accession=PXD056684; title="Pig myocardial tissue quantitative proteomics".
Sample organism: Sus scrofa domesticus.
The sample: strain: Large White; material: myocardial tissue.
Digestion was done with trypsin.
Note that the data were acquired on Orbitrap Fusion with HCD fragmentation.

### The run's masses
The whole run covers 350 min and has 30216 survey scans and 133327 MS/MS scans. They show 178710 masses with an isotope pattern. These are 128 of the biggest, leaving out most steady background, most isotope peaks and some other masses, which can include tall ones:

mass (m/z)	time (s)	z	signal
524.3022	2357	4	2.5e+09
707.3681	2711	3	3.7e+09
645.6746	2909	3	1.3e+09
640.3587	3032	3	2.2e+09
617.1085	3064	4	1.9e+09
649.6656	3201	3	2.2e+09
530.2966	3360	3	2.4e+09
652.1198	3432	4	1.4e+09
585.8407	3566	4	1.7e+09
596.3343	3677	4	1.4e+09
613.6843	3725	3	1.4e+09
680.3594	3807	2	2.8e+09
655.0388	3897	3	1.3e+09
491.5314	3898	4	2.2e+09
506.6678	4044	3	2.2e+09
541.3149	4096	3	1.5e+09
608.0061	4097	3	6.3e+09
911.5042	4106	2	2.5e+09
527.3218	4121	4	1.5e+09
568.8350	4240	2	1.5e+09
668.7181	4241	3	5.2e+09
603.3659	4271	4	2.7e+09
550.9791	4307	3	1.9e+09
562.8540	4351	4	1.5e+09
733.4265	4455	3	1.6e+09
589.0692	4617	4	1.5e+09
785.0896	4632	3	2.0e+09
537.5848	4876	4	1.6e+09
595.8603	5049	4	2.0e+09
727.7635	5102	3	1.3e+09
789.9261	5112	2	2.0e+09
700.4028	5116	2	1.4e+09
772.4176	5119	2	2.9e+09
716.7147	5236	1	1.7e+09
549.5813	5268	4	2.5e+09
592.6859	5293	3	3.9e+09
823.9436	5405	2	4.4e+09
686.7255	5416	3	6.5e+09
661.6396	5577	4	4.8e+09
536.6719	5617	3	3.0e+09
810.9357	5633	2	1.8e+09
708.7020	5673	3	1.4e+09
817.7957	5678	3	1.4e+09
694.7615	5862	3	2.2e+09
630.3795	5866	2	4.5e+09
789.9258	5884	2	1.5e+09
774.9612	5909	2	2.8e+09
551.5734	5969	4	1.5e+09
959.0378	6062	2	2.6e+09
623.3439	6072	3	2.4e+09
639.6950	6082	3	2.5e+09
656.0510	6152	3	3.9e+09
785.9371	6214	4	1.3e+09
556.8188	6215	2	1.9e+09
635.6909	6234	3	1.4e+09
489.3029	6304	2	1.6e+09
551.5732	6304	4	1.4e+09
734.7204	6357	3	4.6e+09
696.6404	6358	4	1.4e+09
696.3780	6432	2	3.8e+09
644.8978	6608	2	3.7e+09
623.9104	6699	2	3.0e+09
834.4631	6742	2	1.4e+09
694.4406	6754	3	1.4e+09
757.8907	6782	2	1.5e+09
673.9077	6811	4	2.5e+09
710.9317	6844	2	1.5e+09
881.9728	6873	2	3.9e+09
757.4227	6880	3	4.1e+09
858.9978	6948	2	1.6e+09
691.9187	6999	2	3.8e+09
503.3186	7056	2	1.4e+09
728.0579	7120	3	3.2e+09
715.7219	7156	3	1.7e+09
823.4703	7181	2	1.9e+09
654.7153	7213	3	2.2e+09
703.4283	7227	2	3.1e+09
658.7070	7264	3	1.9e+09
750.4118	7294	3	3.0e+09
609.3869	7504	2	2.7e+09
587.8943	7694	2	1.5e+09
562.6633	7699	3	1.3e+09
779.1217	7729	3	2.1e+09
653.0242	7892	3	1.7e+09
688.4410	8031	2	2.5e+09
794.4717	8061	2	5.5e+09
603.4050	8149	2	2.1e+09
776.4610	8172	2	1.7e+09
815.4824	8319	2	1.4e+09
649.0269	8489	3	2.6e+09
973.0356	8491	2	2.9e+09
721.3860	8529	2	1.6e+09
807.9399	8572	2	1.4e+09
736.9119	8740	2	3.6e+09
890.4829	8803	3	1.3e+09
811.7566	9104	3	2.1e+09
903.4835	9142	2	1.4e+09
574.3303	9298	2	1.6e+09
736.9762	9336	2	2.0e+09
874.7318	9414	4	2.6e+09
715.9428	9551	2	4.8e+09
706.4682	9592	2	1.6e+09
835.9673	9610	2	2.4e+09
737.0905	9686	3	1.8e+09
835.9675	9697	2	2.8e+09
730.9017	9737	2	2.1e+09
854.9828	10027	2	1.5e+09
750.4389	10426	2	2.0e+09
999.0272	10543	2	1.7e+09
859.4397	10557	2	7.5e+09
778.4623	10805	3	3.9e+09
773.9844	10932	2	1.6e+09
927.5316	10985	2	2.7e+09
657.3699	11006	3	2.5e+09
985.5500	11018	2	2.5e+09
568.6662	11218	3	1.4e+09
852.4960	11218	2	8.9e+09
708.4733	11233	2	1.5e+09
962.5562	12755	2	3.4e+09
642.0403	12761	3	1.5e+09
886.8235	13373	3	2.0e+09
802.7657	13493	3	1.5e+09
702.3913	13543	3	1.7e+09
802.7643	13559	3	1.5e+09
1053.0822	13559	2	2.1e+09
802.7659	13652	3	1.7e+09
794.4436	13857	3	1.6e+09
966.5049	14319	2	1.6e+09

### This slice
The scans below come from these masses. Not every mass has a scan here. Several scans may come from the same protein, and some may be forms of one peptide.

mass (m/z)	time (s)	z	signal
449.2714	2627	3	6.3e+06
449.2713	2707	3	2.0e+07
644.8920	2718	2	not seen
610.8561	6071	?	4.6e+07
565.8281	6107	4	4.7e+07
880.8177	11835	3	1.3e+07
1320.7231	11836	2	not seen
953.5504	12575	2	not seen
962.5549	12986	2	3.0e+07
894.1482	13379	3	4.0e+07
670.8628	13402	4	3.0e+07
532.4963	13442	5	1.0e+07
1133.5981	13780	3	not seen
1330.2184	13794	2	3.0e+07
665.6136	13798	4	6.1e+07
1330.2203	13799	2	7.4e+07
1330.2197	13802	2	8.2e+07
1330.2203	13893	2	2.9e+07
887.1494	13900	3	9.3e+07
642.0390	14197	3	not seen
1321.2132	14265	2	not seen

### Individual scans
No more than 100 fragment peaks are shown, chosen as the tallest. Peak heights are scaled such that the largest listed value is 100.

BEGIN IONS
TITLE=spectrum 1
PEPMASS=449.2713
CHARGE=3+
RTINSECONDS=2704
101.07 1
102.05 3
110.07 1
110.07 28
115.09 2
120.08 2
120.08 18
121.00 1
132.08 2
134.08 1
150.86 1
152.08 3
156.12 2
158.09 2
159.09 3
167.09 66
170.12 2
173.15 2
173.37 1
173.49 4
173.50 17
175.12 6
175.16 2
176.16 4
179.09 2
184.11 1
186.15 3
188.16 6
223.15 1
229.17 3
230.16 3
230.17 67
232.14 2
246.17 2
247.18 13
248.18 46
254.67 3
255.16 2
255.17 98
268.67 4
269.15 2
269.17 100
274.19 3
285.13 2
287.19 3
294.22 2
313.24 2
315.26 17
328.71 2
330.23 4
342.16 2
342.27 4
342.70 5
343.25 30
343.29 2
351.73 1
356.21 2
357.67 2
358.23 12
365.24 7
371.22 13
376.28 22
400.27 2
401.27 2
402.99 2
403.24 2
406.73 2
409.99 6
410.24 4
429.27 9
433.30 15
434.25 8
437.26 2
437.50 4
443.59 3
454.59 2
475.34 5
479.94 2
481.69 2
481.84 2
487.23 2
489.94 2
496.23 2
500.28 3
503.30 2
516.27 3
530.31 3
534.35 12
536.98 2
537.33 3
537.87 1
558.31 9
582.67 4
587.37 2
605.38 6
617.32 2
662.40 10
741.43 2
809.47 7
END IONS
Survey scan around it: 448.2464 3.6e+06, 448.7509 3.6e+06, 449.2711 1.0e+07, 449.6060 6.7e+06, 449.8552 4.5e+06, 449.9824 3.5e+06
Peaks accounted for: 376.28 [y1]; 433.30 [y2]; 534.35 [y3]; 605.38 [y4]; 662.40 [y5]; 809.47 [y6]; 343.25 [b1]; 537.33 [b2]; 269.17 [b2++]; 342.70 [b3++]; 741.43 [b4]; 371.22 [b4++]; 406.73 [b5++]; 587.37 [y4-H2O]; 315.26 [a1]; 110.07 [Imm-H]; 120.08 [Imm-F]; 230.17 [tag ion]
Interpretation: [TMT6plex]-IH[Carbamidomethyl]FGATGK[TMT6plex] - favoured, 75%
From: Myosin-7 (MYH7, P79293), if the peptide is right

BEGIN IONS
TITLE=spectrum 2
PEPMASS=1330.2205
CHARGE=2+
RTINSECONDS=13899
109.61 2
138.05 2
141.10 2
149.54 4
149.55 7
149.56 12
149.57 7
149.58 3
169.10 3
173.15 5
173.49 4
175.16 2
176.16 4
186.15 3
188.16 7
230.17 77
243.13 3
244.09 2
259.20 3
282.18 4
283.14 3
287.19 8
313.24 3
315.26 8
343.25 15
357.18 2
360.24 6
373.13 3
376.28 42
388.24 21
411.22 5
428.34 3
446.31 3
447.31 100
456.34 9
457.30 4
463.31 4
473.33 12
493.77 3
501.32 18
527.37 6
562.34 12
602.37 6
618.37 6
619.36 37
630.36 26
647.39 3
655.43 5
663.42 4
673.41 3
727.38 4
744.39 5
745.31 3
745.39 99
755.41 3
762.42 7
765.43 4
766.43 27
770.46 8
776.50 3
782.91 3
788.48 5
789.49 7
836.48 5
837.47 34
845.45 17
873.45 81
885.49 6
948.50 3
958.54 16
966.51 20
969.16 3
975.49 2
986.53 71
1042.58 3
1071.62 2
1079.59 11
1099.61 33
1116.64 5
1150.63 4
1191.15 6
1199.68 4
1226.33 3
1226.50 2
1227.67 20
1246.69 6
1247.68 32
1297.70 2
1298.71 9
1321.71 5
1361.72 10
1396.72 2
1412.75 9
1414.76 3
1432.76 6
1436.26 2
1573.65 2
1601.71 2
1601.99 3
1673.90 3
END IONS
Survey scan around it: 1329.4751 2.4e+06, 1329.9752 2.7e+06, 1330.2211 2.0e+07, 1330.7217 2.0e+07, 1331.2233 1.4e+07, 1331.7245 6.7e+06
Peaks accounted for: 376.28 [y1]; 447.31 [y2]; 562.34 [y3]; 619.36 [y4]; 766.43 [y5]; 837.47 [y6]; 966.51 [y7]; 1079.59 [y8]; 1150.63 [y9]; 1247.68 [y10]; 1361.72 [y11]; 1432.76 [y12]; 1673.90 [y14]; 287.19 [b1]; 388.24 [b2]; 501.32 [b3]; 630.36 [b4]; 745.39 [b5]; 873.45 [b6]; 986.53 [b7]; 1099.61 [b8]; 1227.67 [b9]; 1298.71 [b10]; 1412.75 [b11]; 948.50 [y7-H2O]; 885.49 [y15-NH3++]; 727.38 [b5-H2O]; 259.20 [a1]; 360.24 [a2]; 473.33 [a3]; 602.37 [a4]; 845.45 [a6]; 958.54 [a7]; 1071.62 [a8]; 1199.68 [a9]; 1321.71 [parent-NH3++]; 141.10 [int(PA-CO)]; 169.10 [int(PA)]; 243.13 [int(LE)]; 244.09 [int(DQ)]; 282.18 [int(PAL)]; 283.14 [int(ANP)]; 357.18 [int(DQI)]; 373.13 [int(EDQ)]; 411.22 [int(PALE)]; 230.17 [tag ion]
Interpretation: [TMT6plex]-GTLEDQIIQANPALEAFGN[Deamidated]AK[TMT6plex] - secure, 99%
From: Myosin-7 (MYH7, P79293)

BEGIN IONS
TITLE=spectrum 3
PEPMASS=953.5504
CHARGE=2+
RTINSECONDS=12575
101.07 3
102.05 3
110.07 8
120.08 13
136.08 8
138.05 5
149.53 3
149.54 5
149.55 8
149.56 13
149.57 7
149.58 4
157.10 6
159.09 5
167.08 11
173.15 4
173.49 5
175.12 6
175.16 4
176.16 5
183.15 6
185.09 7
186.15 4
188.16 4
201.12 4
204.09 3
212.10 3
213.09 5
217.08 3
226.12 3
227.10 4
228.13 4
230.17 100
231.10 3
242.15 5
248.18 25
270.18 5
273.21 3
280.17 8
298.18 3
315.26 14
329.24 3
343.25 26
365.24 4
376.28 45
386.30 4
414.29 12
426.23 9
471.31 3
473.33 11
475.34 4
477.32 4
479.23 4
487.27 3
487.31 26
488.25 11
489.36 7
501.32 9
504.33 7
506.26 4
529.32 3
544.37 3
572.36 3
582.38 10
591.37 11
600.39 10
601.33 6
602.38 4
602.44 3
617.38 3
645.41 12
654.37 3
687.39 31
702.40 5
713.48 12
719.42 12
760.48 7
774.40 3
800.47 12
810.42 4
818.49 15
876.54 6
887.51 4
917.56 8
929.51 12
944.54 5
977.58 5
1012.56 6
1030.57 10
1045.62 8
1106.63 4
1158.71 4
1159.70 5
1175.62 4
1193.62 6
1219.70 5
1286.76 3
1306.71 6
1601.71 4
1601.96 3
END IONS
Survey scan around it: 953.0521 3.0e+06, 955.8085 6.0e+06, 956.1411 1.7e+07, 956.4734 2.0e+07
Peaks accounted for: 376.28 [y1]; 487.31 [y2]; 600.39 [y3]; 713.48 [y4]; 876.54 [y5]; 977.58 [y6]; 1106.63 [y7]; 1219.70 [y8]; 343.25 [b1]; 414.29 [b2]; 501.32 [b3]; 572.36 [b4]; 687.39 [b5]; 800.47 [b6]; 929.51 [b7]; 1030.57 [b8]; 1193.62 [b9]; 1306.71 [b10]; 582.38 [y3-H2O]; 1012.56 [b8-H2O]; 1175.62 [b9-H2O]; 315.26 [a1]; 386.30 [a2]; 473.33 [a3]; 544.37 [a4]; 944.54 [parent-H2O++]; 102.05 [Imm-E]; 136.08 [Imm-Y]; 230.17 [tag ion]
Interpretation: [TMT6plex]-LASADIETYLLE[Dehydrated]K[TMT6plex] - probable, 90%
From: Myosin-7 (MYH7, P79293) (or a close relative)

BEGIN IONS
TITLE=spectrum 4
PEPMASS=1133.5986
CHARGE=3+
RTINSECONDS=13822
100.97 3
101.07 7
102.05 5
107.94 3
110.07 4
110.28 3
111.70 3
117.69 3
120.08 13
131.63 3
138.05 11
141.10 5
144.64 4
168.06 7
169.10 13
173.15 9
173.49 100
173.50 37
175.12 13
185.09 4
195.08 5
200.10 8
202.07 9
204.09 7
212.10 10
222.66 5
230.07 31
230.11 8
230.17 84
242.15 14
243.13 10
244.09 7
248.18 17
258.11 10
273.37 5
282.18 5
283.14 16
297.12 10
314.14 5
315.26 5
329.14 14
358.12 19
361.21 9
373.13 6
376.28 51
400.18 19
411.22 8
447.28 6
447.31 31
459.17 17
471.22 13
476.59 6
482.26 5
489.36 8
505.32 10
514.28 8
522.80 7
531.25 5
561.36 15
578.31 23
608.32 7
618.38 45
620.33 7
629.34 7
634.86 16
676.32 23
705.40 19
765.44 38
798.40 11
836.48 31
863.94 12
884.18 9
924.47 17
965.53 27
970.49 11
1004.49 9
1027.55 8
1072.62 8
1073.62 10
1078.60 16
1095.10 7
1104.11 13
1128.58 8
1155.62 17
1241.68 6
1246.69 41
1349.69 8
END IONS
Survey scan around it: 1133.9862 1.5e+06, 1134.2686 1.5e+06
Peaks accounted for: 376.28 [y1]; 447.31 [y2]; 561.36 [y3]; 618.38 [y4]; 765.44 [y5]; 836.48 [y6]; 965.53 [y7]; 1078.60 [y8]; 1246.69 [y10]; 970.49 [b6]; 1128.58 [b8]; 863.94 [b13++]; 798.40 [b12-H2O++]; 282.18 [int(PAL)]; 283.14 [int(ANP)]; 314.14 [int(QAN)]; 373.13 [int(EDQ)]; 411.22 [int(PALE)]; 482.26 [int(PALEA)]; 101.07 [Imm-Q]; 102.05 [Imm-E]; 120.08 [Imm-F]; 230.17 [tag ion]
Interpretation: [TMT6plex]-EQTPGK[Succinyl]GTLEDQIIQANPALEAFGNAK[TMT6plex] - probable, 90%
From: Myosin-7 (MYH7, P79293)

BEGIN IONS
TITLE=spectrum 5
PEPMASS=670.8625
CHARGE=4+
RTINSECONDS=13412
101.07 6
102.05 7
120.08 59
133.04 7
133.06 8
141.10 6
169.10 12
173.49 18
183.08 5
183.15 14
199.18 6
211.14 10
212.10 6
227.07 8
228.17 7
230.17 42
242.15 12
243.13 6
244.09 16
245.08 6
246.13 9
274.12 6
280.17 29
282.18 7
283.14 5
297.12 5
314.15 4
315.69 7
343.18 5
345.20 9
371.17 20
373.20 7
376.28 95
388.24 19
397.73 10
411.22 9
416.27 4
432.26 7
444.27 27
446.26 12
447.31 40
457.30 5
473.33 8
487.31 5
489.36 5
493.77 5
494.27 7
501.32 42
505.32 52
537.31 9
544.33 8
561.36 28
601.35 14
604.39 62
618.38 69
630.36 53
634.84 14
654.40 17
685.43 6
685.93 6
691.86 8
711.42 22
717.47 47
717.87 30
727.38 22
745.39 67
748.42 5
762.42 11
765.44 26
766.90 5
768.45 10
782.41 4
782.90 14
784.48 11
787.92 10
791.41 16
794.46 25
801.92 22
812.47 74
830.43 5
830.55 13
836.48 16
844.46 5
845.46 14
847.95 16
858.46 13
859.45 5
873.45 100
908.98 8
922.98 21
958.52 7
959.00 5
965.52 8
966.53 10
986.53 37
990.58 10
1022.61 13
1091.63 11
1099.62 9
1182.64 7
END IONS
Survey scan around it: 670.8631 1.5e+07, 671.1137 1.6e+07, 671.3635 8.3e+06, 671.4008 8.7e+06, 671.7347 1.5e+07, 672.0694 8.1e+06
Compared with scan 2, this peptide measures about 20.99 Da heavier. Shared peaks include that scan's b3, b4, b5, b6, b7, b8, y1 and y2.
Peaks accounted for: 376.28 [y1]; 447.31 [y2]; 561.36 [y3]; 618.38 [y4]; 765.44 [y5]; 836.48 [y6]; 634.84 [y10++]; 691.86 [y11++]; 727.38 [y12++]; 791.41 [y13++]; 847.95 [y14++]; 388.24 [b2]; 501.32 [b3]; 630.36 [b4]; 745.39 [b5]; 873.45 [b6]; 986.53 [b7]; 1099.62 [b8]; 544.33 [y3-NH3]; 601.35 [y4-NH3]; 748.42 [y5-NH3]; 782.41 [y13-H2O++]; 782.90 [y13-NH3++]; 473.33 [a3]; 845.46 [a6]; 141.10 [int(PA-CO)]; 169.10 [int(PA)]; 212.10 [int(NP)]; 227.07 [int(ED-H2O)]; 242.15 [int(QI)]; 243.13 [int(LE)]; 244.09 [int(DQ)]; 245.08 [int(ED)]; 282.18 [int(PAL)]; 283.14 [int(ANP)]; 314.15 [int(QAN)]; 101.07 [Imm-Q]; 102.05 [Imm-E]; 120.08 [Imm-F]; 230.17 [tag ion]
Interpretation: [TMT6plex]-GTLEDQIIQANPALEAFGNAK[TMT6plex] + a sodium ion in place of a proton (+21.982 Da) (site open) - probable, 90%
From: Myosin-7 (MYH7, P79293)

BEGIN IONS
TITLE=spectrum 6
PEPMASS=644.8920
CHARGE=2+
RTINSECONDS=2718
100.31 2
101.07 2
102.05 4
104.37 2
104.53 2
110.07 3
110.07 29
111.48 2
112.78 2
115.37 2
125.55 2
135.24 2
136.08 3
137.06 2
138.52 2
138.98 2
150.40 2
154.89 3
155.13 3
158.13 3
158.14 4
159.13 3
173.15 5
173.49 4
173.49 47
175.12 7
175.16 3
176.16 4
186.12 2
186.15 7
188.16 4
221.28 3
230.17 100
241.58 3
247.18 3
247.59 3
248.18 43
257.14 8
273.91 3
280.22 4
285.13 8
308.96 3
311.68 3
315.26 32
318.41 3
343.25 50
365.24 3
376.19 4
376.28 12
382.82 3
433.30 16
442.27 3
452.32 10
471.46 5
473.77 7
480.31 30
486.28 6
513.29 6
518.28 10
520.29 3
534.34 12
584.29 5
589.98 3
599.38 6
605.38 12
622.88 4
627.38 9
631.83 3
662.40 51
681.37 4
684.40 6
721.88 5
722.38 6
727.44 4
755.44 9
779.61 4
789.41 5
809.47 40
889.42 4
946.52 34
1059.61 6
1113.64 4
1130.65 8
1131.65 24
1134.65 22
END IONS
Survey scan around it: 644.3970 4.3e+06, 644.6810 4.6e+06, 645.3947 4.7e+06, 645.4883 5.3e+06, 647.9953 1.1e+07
Peaks accounted for: 376.28 [y1]; 433.30 [y2]; 534.34 [y3]; 605.38 [y4]; 662.40 [y5]; 809.47 [y6]; 946.52 [y7]; 473.77 [y7++]; 343.25 [b1]; 480.31 [b2]; 627.38 [b3]; 684.40 [b4]; 755.44 [b5]; 315.26 [a1]; 452.32 [a2]; 599.38 [a3]; 727.44 [a5]; 257.14 [int(HF-CO)]; 285.13 [int(HF)]; 110.07 [Imm-H]; 230.17 [tag ion]
Interpretation: [TMT6plex]-IHFGATGK[TMT6plex] - secure, 99%
From: Myosin-7 (MYH7, P79293)

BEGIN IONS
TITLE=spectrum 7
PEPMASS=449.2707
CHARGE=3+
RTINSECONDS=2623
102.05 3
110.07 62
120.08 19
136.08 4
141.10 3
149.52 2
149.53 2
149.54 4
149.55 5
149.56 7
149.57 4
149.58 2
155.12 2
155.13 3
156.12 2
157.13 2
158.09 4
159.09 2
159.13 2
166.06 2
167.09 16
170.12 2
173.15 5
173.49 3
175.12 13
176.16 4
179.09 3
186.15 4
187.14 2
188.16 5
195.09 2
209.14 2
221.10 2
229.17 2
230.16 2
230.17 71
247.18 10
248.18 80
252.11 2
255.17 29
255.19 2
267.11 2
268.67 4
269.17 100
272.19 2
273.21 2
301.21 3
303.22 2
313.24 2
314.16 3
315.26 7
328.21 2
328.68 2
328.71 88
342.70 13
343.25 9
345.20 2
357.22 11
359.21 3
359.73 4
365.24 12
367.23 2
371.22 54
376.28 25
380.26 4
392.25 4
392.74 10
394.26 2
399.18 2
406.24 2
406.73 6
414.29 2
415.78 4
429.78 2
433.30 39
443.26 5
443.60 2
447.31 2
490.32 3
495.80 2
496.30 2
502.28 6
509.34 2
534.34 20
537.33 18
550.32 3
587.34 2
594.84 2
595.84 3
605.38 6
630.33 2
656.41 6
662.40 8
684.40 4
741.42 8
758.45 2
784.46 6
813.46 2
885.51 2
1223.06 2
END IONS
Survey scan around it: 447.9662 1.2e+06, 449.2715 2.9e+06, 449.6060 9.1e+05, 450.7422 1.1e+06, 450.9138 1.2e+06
Against scan 6, the neutral mass is about 57.02 Da heavier. The peaks in common include scan 6's b1, y1, y2, y3, y4 and y5. Moved by the same mass, divided by the ion's charge: scan 6's b2 to 537.33, b3 to 684.40, b4 to 741.42, y7++ to 502.28.
Peaks accounted for: 376.28 [y1]; 433.30 [y2]; 534.34 [y3]; 605.38 [y4]; 662.40 [y5]; 502.28 [y7++]; 343.25 [b1]; 537.33 [b2]; 269.17 [b2++]; 684.40 [b3]; 342.70 [b3++]; 741.42 [b4]; 371.22 [b4++]; 406.73 [b5++]; 315.26 [a1]; 509.34 [a2]; 656.41 [a3]; 443.26 [parent-H2O+++]; 399.18 [int(H[Carbamidomethyl]FG)]; 110.07 [Imm-H]; 120.08 [Imm-F]; 230.17 [tag ion]
Interpretation: [TMT6plex]-IH[Carbamidomethyl]FGATGK[TMT6plex] - probable, 90%
From: Myosin-7 (MYH7, P79293)

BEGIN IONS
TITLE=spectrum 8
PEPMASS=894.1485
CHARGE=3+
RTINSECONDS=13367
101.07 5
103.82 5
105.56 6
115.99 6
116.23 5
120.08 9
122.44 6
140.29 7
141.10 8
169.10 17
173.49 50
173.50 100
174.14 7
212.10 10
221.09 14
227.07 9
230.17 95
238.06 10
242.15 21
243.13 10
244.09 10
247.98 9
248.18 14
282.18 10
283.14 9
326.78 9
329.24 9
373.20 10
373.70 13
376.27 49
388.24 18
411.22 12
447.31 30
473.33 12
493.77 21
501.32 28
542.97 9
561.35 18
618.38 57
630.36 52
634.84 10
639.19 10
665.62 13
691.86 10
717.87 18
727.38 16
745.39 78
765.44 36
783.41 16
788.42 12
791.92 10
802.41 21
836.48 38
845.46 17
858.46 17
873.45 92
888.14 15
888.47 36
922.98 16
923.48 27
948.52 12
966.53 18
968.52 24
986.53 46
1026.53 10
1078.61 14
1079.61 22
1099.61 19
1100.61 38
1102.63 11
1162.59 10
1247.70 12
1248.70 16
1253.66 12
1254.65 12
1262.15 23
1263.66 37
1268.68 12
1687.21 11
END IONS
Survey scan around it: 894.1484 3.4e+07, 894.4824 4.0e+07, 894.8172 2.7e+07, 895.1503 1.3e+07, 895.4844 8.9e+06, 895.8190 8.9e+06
The same neutral mass as scan 5, at another charge. Shared peaks include scan 5's y2, y3, y4, y5, y6, y10++, y11++ and y12++.
Peaks accounted for: 376.27 [y1]; 447.31 [y2]; 561.35 [y3]; 618.38 [y4]; 765.44 [y5]; 836.48 [y6]; 1268.68 [y10]; 634.84 [y10++]; 691.86 [y11++]; 727.38 [y12++]; 968.52 [y16++]; 388.24 [b2]; 501.32 [b3]; 630.36 [b4]; 745.39 [b5]; 873.45 [b6]; 986.53 [b7]; 1099.61 [b8]; 473.33 [a3]; 888.14 [parent-H2O+++]; 888.47 [parent-NH3+++]; 141.10 [int(PA-CO)]; 169.10 [int(PA)]; 212.10 [int(NP)]; 242.15 [int(QI)]; 243.13 [int(LE)]; 244.09 [int(DQ)]; 282.18 [int(PAL)]; 283.14 [int(ANP)]; 101.07 [Imm-Q]; 120.08 [Imm-F]; 230.17 [tag ion]
Interpretation: [TMT6plex]-GTLEDQIIQANPALEAFGNAK[TMT6plex] with a sodium ion in place of a proton (+21.982 Da); the site is not settled - probable, 90%
From: Myosin-7 (MYH7, P79293)

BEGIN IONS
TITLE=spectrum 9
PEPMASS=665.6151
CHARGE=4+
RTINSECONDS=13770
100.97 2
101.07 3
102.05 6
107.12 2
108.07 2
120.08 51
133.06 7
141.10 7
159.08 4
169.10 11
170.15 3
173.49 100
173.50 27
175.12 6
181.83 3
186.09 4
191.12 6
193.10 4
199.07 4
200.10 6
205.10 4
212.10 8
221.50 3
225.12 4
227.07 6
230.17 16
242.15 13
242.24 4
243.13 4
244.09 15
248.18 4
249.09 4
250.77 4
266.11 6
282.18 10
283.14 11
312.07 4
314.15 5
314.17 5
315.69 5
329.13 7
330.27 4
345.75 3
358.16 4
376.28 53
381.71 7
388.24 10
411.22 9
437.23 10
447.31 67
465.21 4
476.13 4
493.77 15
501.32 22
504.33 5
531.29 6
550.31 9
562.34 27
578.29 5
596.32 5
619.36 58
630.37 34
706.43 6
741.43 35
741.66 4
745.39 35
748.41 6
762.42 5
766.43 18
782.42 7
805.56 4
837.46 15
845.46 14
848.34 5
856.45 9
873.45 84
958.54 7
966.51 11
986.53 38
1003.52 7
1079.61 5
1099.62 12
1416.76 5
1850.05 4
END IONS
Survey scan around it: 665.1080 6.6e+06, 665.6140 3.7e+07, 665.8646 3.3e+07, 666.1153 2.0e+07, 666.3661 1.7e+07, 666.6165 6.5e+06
Same neutral mass as scan 2, in a different charge state, but 2 min earlier. Recurring here: that scan's b8, y1, y2, y3, y4, y5, y6 and y7.
Peaks accounted for: 376.28 [y1]; 447.31 [y2]; 562.34 [y3]; 619.36 [y4]; 766.43 [y5]; 837.46 [y6]; 966.51 [y7]; 388.24 [b2]; 501.32 [b3]; 630.37 [b4]; 745.39 [b5]; 873.45 [b6]; 986.53 [b7]; 1099.62 [b8]; 531.29 [y8-H2O++]; 845.46 [a6]; 958.54 [a7]; 141.10 [int(PA-CO)]; 169.10 [int(PA)]; 186.09 [int(AN)]; 200.10 [int(QA)]; 205.10 [int(FG)]; 212.10 [int(NP)]; 225.12 [int(LE-H2O)]; 242.15 [int(QI)]; 243.13 [int(LE)]; 244.09 [int(DQ)]; 282.18 [int(PAL)]; 283.14 [int(ANP)]; 314.15 [int(QAN)]; 314.17 [int(ALE)]; 358.16 [int(LED)]; 411.22 [int(PALE)]; 101.07 [Imm-Q]; 102.05 [Imm-E]; 120.08 [Imm-F]; 230.17 [tag ion]
Interpretation: [TMT6plex]-GTLEDQIIQANPALEAFGN[Deamidated]AK[TMT6plex] - secure, 99%
From: Myosin-7 (MYH7, P79293)

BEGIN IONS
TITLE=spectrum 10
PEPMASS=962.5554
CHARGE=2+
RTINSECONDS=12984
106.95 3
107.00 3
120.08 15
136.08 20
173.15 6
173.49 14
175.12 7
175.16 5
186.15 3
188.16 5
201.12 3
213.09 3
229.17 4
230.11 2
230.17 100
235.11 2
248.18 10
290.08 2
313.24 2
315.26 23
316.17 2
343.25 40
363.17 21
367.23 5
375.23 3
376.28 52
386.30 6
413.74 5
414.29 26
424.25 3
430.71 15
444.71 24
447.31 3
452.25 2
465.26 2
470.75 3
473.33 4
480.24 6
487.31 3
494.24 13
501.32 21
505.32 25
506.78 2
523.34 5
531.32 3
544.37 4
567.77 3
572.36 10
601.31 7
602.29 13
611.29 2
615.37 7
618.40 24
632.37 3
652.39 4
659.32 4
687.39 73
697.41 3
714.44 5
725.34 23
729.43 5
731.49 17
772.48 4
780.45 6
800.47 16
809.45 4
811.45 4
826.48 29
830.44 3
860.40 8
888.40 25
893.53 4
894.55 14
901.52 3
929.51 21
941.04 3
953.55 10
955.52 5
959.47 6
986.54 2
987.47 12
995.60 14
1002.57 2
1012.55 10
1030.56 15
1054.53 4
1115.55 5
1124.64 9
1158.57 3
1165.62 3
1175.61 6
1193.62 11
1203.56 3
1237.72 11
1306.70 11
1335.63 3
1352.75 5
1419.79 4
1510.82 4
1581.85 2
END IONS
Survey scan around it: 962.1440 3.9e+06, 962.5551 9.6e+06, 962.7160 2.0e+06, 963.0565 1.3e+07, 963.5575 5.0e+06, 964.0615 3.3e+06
Relative to scan 3, the neutral mass is about 18.01 Da heavier. Shared peaks include scan 3's b4, b5, b6, b7, b8, b9, b10 and y1. Moved by the same mass: that scan's y2 to 505.32, y3 to 618.40, y4 to 731.49, y5 to 894.55, y6 to 995.60.
Peaks accounted for: 376.28 [y1]; 505.32 [y2]; 618.40 [y3]; 731.49 [y4]; 894.55 [y5]; 995.60 [y6]; 1124.64 [y7]; 1237.72 [y8]; 1352.75 [y9]; 1510.82 [y11]; 1581.85 [y12]; 343.25 [b1]; 414.29 [b2]; 501.32 [b3]; 572.36 [b4]; 687.39 [b5]; 800.47 [b6]; 929.51 [b7]; 1030.56 [b8]; 1193.62 [b9]; 1306.70 [b10]; 1419.79 [b11]; 487.31 [y2-H2O]; 1012.55 [b8-H2O]; 1175.61 [b9-H2O]; 315.26 [a1]; 386.30 [a2]; 473.33 [a3]; 544.37 [a4]; 772.48 [a6]; 901.52 [a7]; 1002.57 [a8]; 1165.62 [a9]; 953.55 [parent-H2O++]; 230.11 [int(ASA)]; 136.08 [Imm-Y]; 230.17 [tag ion]
Interpretation: [TMT6plex]-LASADIETYLLEK[TMT6plex] - secure, 99%
From: Myosin-7 (MYH7, P79293) (or a close relative)

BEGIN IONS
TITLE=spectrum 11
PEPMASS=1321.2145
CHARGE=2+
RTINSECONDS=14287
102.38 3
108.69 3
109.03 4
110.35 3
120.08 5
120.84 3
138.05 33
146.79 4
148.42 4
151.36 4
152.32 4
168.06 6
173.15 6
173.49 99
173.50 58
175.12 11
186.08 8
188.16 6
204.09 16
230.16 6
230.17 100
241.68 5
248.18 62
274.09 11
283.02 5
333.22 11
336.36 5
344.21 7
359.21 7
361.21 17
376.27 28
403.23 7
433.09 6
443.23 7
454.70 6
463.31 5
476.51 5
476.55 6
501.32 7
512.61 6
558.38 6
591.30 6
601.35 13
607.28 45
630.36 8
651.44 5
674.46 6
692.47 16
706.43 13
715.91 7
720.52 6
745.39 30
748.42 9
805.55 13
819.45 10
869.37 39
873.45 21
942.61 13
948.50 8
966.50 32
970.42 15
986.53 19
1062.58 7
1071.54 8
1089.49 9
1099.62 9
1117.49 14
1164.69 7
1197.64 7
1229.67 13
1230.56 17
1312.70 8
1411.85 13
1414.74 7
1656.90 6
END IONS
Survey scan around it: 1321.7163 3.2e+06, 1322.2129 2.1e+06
Against scan 2, the neutral mass is about 18.01 Da lighter. Shared peaks include scan 2's b3, b4, b5, b6, b7, b8 and y1. Moved by the same mass: scan 2's y4 to 601.35, y5 to 748.42, y6 to 819.45, y7 to 948.50, y10 to 1229.67.
Peaks accounted for: 376.27 [y1]; 601.35 [y4]; 748.42 [y5]; 819.45 [y6]; 948.50 [y7]; 1229.67 [y10]; 1414.74 [y12]; 501.32 [b3]; 630.36 [b4]; 745.39 [b5]; 873.45 [b6]; 986.53 [b7]; 1099.62 [b8]; 1312.70 [parent-NH3++]; 120.08 [Imm-F]; 230.17 [tag ion]
Interpretation: [TMT6plex]-GTLEDQIIQANPALEAFGN[Ammonia-loss]AK[TMT6plex] - favoured, 70%
From: Myosin-7 (MYH7, P79293), if the peptide is right

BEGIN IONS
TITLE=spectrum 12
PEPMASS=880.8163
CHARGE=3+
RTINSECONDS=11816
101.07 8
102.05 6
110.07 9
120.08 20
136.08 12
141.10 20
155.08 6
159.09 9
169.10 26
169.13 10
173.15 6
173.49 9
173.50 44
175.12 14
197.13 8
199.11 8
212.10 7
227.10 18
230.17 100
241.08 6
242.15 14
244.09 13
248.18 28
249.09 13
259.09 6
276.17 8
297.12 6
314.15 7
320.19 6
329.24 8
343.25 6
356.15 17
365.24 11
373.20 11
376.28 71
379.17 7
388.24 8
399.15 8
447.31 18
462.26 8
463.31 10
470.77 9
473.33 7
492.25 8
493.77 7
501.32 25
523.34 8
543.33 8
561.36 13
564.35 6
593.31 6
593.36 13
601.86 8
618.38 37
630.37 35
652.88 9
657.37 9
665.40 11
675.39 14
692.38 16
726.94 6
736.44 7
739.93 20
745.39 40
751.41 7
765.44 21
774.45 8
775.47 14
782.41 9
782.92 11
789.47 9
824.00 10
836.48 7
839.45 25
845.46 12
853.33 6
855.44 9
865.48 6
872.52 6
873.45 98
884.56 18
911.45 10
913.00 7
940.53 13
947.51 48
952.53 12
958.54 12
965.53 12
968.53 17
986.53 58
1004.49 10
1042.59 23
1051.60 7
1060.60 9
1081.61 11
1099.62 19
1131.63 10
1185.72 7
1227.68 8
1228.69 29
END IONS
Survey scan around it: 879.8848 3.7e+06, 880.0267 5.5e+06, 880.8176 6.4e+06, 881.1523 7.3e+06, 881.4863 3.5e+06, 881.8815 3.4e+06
Compared with scan 2, this peptide measures about 19.00 Da lighter. The peaks in common include that scan's b4, b5, b6, b7, b8, b9, y1 and y2. Moved by the same mass: scan 2's y7 to 947.51, y8 to 1060.60, y9 to 1131.63, y10 to 1228.69.
Peaks accounted for: 376.28 [y1]; 447.31 [y2]; 561.36 [y3]; 618.38 [y4]; 765.44 [y5]; 836.48 [y6]; 947.51 [y7]; 1060.60 [y8]; 1131.63 [y9]; 1228.69 [y10]; 388.24 [b2]; 501.32 [b3]; 630.37 [b4]; 745.39 [b5]; 873.45 [b6]; 986.53 [b7]; 1099.62 [b8]; 1227.68 [b9]; 1042.59 [y8-H2O]; 855.44 [b6-H2O]; 968.53 [b7-H2O]; 1081.61 [b8-H2O]; 473.33 [a3]; 845.46 [a6]; 958.54 [a7]; 141.10 [int(PA-CO)]; 169.10 [int(PA)]; 212.10 [int(NP)]; 242.15 [int(QI)]; 244.09 [int(DQ)]; 314.15 [int(QAN)]; 101.07 [Imm-Q]; 102.05 [Imm-E]; 120.08 [Imm-F]; 230.17 [tag ion]
Interpretation: [TMT6plex]-GTLEDQIIQANPALE[Dehydrated]AFGNAK[TMT6plex] - probable, 90%
From: Myosin-7 (MYH7, P79293)

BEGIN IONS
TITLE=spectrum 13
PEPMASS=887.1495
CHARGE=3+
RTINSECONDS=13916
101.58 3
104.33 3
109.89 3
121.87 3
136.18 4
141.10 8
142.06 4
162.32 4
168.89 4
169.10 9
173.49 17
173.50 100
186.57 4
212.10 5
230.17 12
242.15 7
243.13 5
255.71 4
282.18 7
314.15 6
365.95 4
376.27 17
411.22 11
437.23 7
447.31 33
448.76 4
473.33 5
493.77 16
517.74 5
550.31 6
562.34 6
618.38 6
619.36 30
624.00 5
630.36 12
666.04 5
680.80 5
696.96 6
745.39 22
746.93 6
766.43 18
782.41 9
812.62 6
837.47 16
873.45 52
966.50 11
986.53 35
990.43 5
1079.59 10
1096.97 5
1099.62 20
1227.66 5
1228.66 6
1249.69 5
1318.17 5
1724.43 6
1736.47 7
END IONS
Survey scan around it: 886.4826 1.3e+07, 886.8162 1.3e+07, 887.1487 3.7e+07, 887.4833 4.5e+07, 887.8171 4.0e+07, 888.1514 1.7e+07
The same neutral mass as scan 2, at another charge and at about the same time. Recurring here: scan 2's y1, y2, y3, y4, y5, y6, y7 and y8.
Peaks accounted for: 376.27 [y1]; 447.31 [y2]; 562.34 [y3]; 619.36 [y4]; 766.43 [y5]; 837.47 [y6]; 966.50 [y7]; 1079.59 [y8]; 630.36 [b4]; 745.39 [b5]; 873.45 [b6]; 986.53 [b7]; 1099.62 [b8]; 473.33 [a3]; 141.10 [int(PA-CO)]; 169.10 [int(PA)]; 212.10 [int(NP)]; 242.15 [int(QI)]; 243.13 [int(LE)]; 282.18 [int(PAL)]; 314.15 [int(QAN)]; 411.22 [int(PALE)]; 230.17 [tag ion]
Interpretation: [TMT6plex]-GTLEDQIIQANPALEAFGN[Deamidated]AK[TMT6plex] - secure, 99%
From: Myosin-7 (MYH7, P79293)

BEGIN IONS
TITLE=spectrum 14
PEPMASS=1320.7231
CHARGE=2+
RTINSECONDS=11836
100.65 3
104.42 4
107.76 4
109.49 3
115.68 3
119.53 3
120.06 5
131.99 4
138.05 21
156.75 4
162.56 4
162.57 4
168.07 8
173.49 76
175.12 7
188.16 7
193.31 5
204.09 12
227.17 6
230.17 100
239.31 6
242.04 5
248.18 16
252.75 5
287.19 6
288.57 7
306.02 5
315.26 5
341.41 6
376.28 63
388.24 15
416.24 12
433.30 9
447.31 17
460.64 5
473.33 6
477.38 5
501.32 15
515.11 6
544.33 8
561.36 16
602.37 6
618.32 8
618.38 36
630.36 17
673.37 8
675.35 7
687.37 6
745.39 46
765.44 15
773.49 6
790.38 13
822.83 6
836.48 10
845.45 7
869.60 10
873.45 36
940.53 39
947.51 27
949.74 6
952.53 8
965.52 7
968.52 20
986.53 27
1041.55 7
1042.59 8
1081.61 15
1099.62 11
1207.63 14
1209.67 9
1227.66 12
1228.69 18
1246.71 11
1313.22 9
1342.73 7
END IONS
Same neutral mass and time as scan 12, whose b9, y2, y3, y4, y5, y6, y7 and y10 are here too. So it is probably the same peptide, though this scan can't settle it alone.
Peaks accounted for: no ion series assigned
Interpretation: no confident match

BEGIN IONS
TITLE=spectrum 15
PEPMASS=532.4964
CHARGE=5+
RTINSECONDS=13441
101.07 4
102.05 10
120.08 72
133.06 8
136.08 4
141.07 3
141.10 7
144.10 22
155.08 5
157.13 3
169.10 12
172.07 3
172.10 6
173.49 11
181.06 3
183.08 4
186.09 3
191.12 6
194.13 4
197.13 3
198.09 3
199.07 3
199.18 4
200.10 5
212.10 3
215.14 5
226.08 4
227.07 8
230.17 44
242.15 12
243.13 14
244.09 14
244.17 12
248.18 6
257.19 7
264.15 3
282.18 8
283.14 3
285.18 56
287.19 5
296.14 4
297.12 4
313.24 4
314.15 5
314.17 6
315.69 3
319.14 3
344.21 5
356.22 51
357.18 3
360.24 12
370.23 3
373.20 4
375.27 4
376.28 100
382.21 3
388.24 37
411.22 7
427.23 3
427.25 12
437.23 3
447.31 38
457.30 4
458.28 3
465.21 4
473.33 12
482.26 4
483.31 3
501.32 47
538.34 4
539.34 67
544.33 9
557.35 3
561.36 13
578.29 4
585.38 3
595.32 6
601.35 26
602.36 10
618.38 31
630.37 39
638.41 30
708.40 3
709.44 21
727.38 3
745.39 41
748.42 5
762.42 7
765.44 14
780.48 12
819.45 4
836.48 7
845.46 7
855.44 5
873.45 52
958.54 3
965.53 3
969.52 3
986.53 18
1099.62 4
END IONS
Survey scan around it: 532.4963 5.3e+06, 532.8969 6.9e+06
Against scan 2, this peptide measures about 0.98 Da lighter. Shared peaks include that scan's b3, b4, b5, b6, b7, b8, y1 and y2. Moved by the same mass: scan 2's y3 to 561.36, y4 to 618.38, y5 to 765.44, y6 to 836.48, y7 to 965.53.
Peaks accounted for: 376.28 [y1]; 447.31 [y2]; 561.36 [y3]; 618.38 [y4]; 765.44 [y5]; 836.48 [y6]; 965.53 [y7]; 287.19 [b1]; 388.24 [b2]; 501.32 [b3]; 630.37 [b4]; 745.39 [b5]; 873.45 [b6]; 986.53 [b7]; 1099.62 [b8]; 544.33 [y3-NH3]; 601.35 [y4-NH3]; 748.42 [y5-NH3]; 819.45 [y6-NH3]; 370.23 [b2-H2O]; 483.31 [b3-H2O]; 727.38 [b5-H2O]; 855.44 [b6-H2O]; 969.52 [b7-NH3]; 360.24 [a2]; 473.33 [a3]; 845.46 [a6]; 958.54 [a7]; 141.10 [int(PA-CO)]; 169.10 [int(PA)]; 172.07 [int(GN)]; 186.09 [int(AN)]; 197.13 [int(TL-H2O)]; 200.10 [int(QA)]; 212.10 [int(NP)]; 215.14 [int(TL)]; 242.15 [int(QI)]; 243.13 [int(LE)]; 244.09 [int(DQ)]; 282.18 [int(PAL)]; 283.14 [int(ANP)]; 314.15 [int(QAN)]; 314.17 [int(ALE)]; 319.14 [int(FGN)]; 357.18 [int(DQI)]; 411.22 [int(PALE)]; 427.23 [int(IQAN)]; 482.26 [int(PALEA)]; 101.07 [Imm-Q]; 102.05 [Imm-E]; 120.08 [Imm-F]; 230.17 [tag ion]
Interpretation: [TMT6plex]-GTLEDQIIQANPALEAFGNAK[TMT6plex] - secure, 99%
From: Myosin-7 (MYH7, P79293)

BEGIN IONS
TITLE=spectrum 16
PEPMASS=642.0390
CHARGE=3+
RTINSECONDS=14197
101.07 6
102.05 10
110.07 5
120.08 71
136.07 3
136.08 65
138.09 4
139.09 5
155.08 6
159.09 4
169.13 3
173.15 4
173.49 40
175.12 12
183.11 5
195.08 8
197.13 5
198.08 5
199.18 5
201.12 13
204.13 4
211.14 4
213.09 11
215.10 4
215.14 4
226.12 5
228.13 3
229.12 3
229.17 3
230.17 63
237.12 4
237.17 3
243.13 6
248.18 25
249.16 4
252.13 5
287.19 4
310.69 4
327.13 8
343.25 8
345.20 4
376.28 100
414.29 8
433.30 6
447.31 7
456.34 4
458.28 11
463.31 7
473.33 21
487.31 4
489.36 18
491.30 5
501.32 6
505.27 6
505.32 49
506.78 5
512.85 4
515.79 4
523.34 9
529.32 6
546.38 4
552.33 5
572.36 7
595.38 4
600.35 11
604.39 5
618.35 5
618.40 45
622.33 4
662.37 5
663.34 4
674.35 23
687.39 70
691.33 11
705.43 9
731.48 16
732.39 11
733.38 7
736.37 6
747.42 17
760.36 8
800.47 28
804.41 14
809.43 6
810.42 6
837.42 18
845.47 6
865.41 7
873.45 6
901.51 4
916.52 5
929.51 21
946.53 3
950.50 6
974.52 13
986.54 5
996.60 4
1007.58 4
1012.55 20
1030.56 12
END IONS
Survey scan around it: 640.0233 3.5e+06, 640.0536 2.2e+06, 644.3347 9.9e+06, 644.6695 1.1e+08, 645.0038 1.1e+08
The same neutral mass as scan 10, at another charge, but 20 min later. Recurring here: that scan's b5, b6, b7, b8, y1, y2, y3 and y4.
Peaks accounted for: 376.28 [y1]; 505.32 [y2]; 618.40 [y3]; 731.48 [y4]; 343.25 [b1]; 414.29 [b2]; 501.32 [b3]; 572.36 [b4]; 687.39 [b5]; 800.47 [b6]; 929.51 [b7]; 1030.56 [b8]; 487.31 [y2-H2O]; 1012.55 [b8-H2O]; 473.33 [a3]; 901.51 [a7]; 102.05 [Imm-E]; 136.08 [Imm-Y]; 230.17 [tag ion]
Interpretation: [TMT6plex]-LASADIETYLLEK[TMT6plex] - secure, 99%
From: Myosin-7 (MYH7, P79293) (or a close relative)

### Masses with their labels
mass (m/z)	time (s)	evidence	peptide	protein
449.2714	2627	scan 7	[TMT6plex]-IH[Carbamidomethyl]FGATGK[TMT6plex]	MYH7
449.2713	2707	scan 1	[TMT6plex]-IH[Carbamidomethyl]FGATGK[TMT6plex] (uncertain)	MYH7, if the peptide is right
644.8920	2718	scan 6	[TMT6plex]-IHFGATGK[TMT6plex]	MYH7
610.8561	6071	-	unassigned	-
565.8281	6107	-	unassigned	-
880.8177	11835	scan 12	[TMT6plex]-GTLEDQIIQANPALE[Dehydrated]AFGNAK[TMT6plex]	MYH7
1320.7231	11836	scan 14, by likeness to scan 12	[TMT6plex]-GTLEDQIIQANPALE[Dehydrated]AFGNAK[TMT6plex]	MYH7
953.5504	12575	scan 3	[TMT6plex]-LASADIETYLLE[Dehydrated]K[TMT6plex]	MYH7 (or a close relative)
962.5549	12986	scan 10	[TMT6plex]-LASADIETYLLEK[TMT6plex]	MYH7 (or a close relative)
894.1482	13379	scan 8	[TMT6plex]-GTLEDQIIQANPALEAFGNAK[TMT6plex] plus a sodium ion in place of a proton (+21.982 Da), site not determined	MYH7
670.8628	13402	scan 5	[TMT6plex]-GTLEDQIIQANPALEAFGNAK[TMT6plex], carrying a sodium ion in place of a proton (+21.982 Da) at an undetermined site	MYH7
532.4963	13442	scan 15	[TMT6plex]-GTLEDQIIQANPALEAFGNAK[TMT6plex]	MYH7
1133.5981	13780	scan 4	[TMT6plex]-EQTPGK[Succinyl]GTLEDQIIQANPALEAFGNAK[TMT6plex]	MYH7
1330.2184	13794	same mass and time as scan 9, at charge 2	[TMT6plex]-GTLEDQIIQANPALEAFGN[Deamidated]AK[TMT6plex]	MYH7
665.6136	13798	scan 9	[TMT6plex]-GTLEDQIIQANPALEAFGN[Deamidated]AK[TMT6plex]	MYH7
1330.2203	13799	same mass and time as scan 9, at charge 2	[TMT6plex]-GTLEDQIIQANPALEAFGN[Deamidated]AK[TMT6plex]	MYH7
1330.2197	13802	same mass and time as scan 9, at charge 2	[TMT6plex]-GTLEDQIIQANPALEAFGN[Deamidated]AK[TMT6plex]	MYH7
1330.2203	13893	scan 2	[TMT6plex]-GTLEDQIIQANPALEAFGN[Deamidated]AK[TMT6plex]	MYH7
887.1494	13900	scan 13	[TMT6plex]-GTLEDQIIQANPALEAFGN[Deamidated]AK[TMT6plex]	MYH7
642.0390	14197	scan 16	[TMT6plex]-LASADIETYLLEK[TMT6plex]	MYH7 (or a close relative)
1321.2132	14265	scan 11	[TMT6plex]-GTLEDQIIQANPALEAFGN[Ammonia-loss]AK[TMT6plex] (uncertain)	MYH7, if the peptide is right

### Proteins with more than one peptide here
- Scans 2, 3, 4, 5, 6, 7, 8, 9, 10, 12, 13, 15 and 16: 4 peptides of Myosin-7 (MYH7, P79293). These scans cover residues 208-234 and 250-270 of its 1935 residues. 1 of the peptides could also come from a close relative. Scans 1 and 11 may belong here too.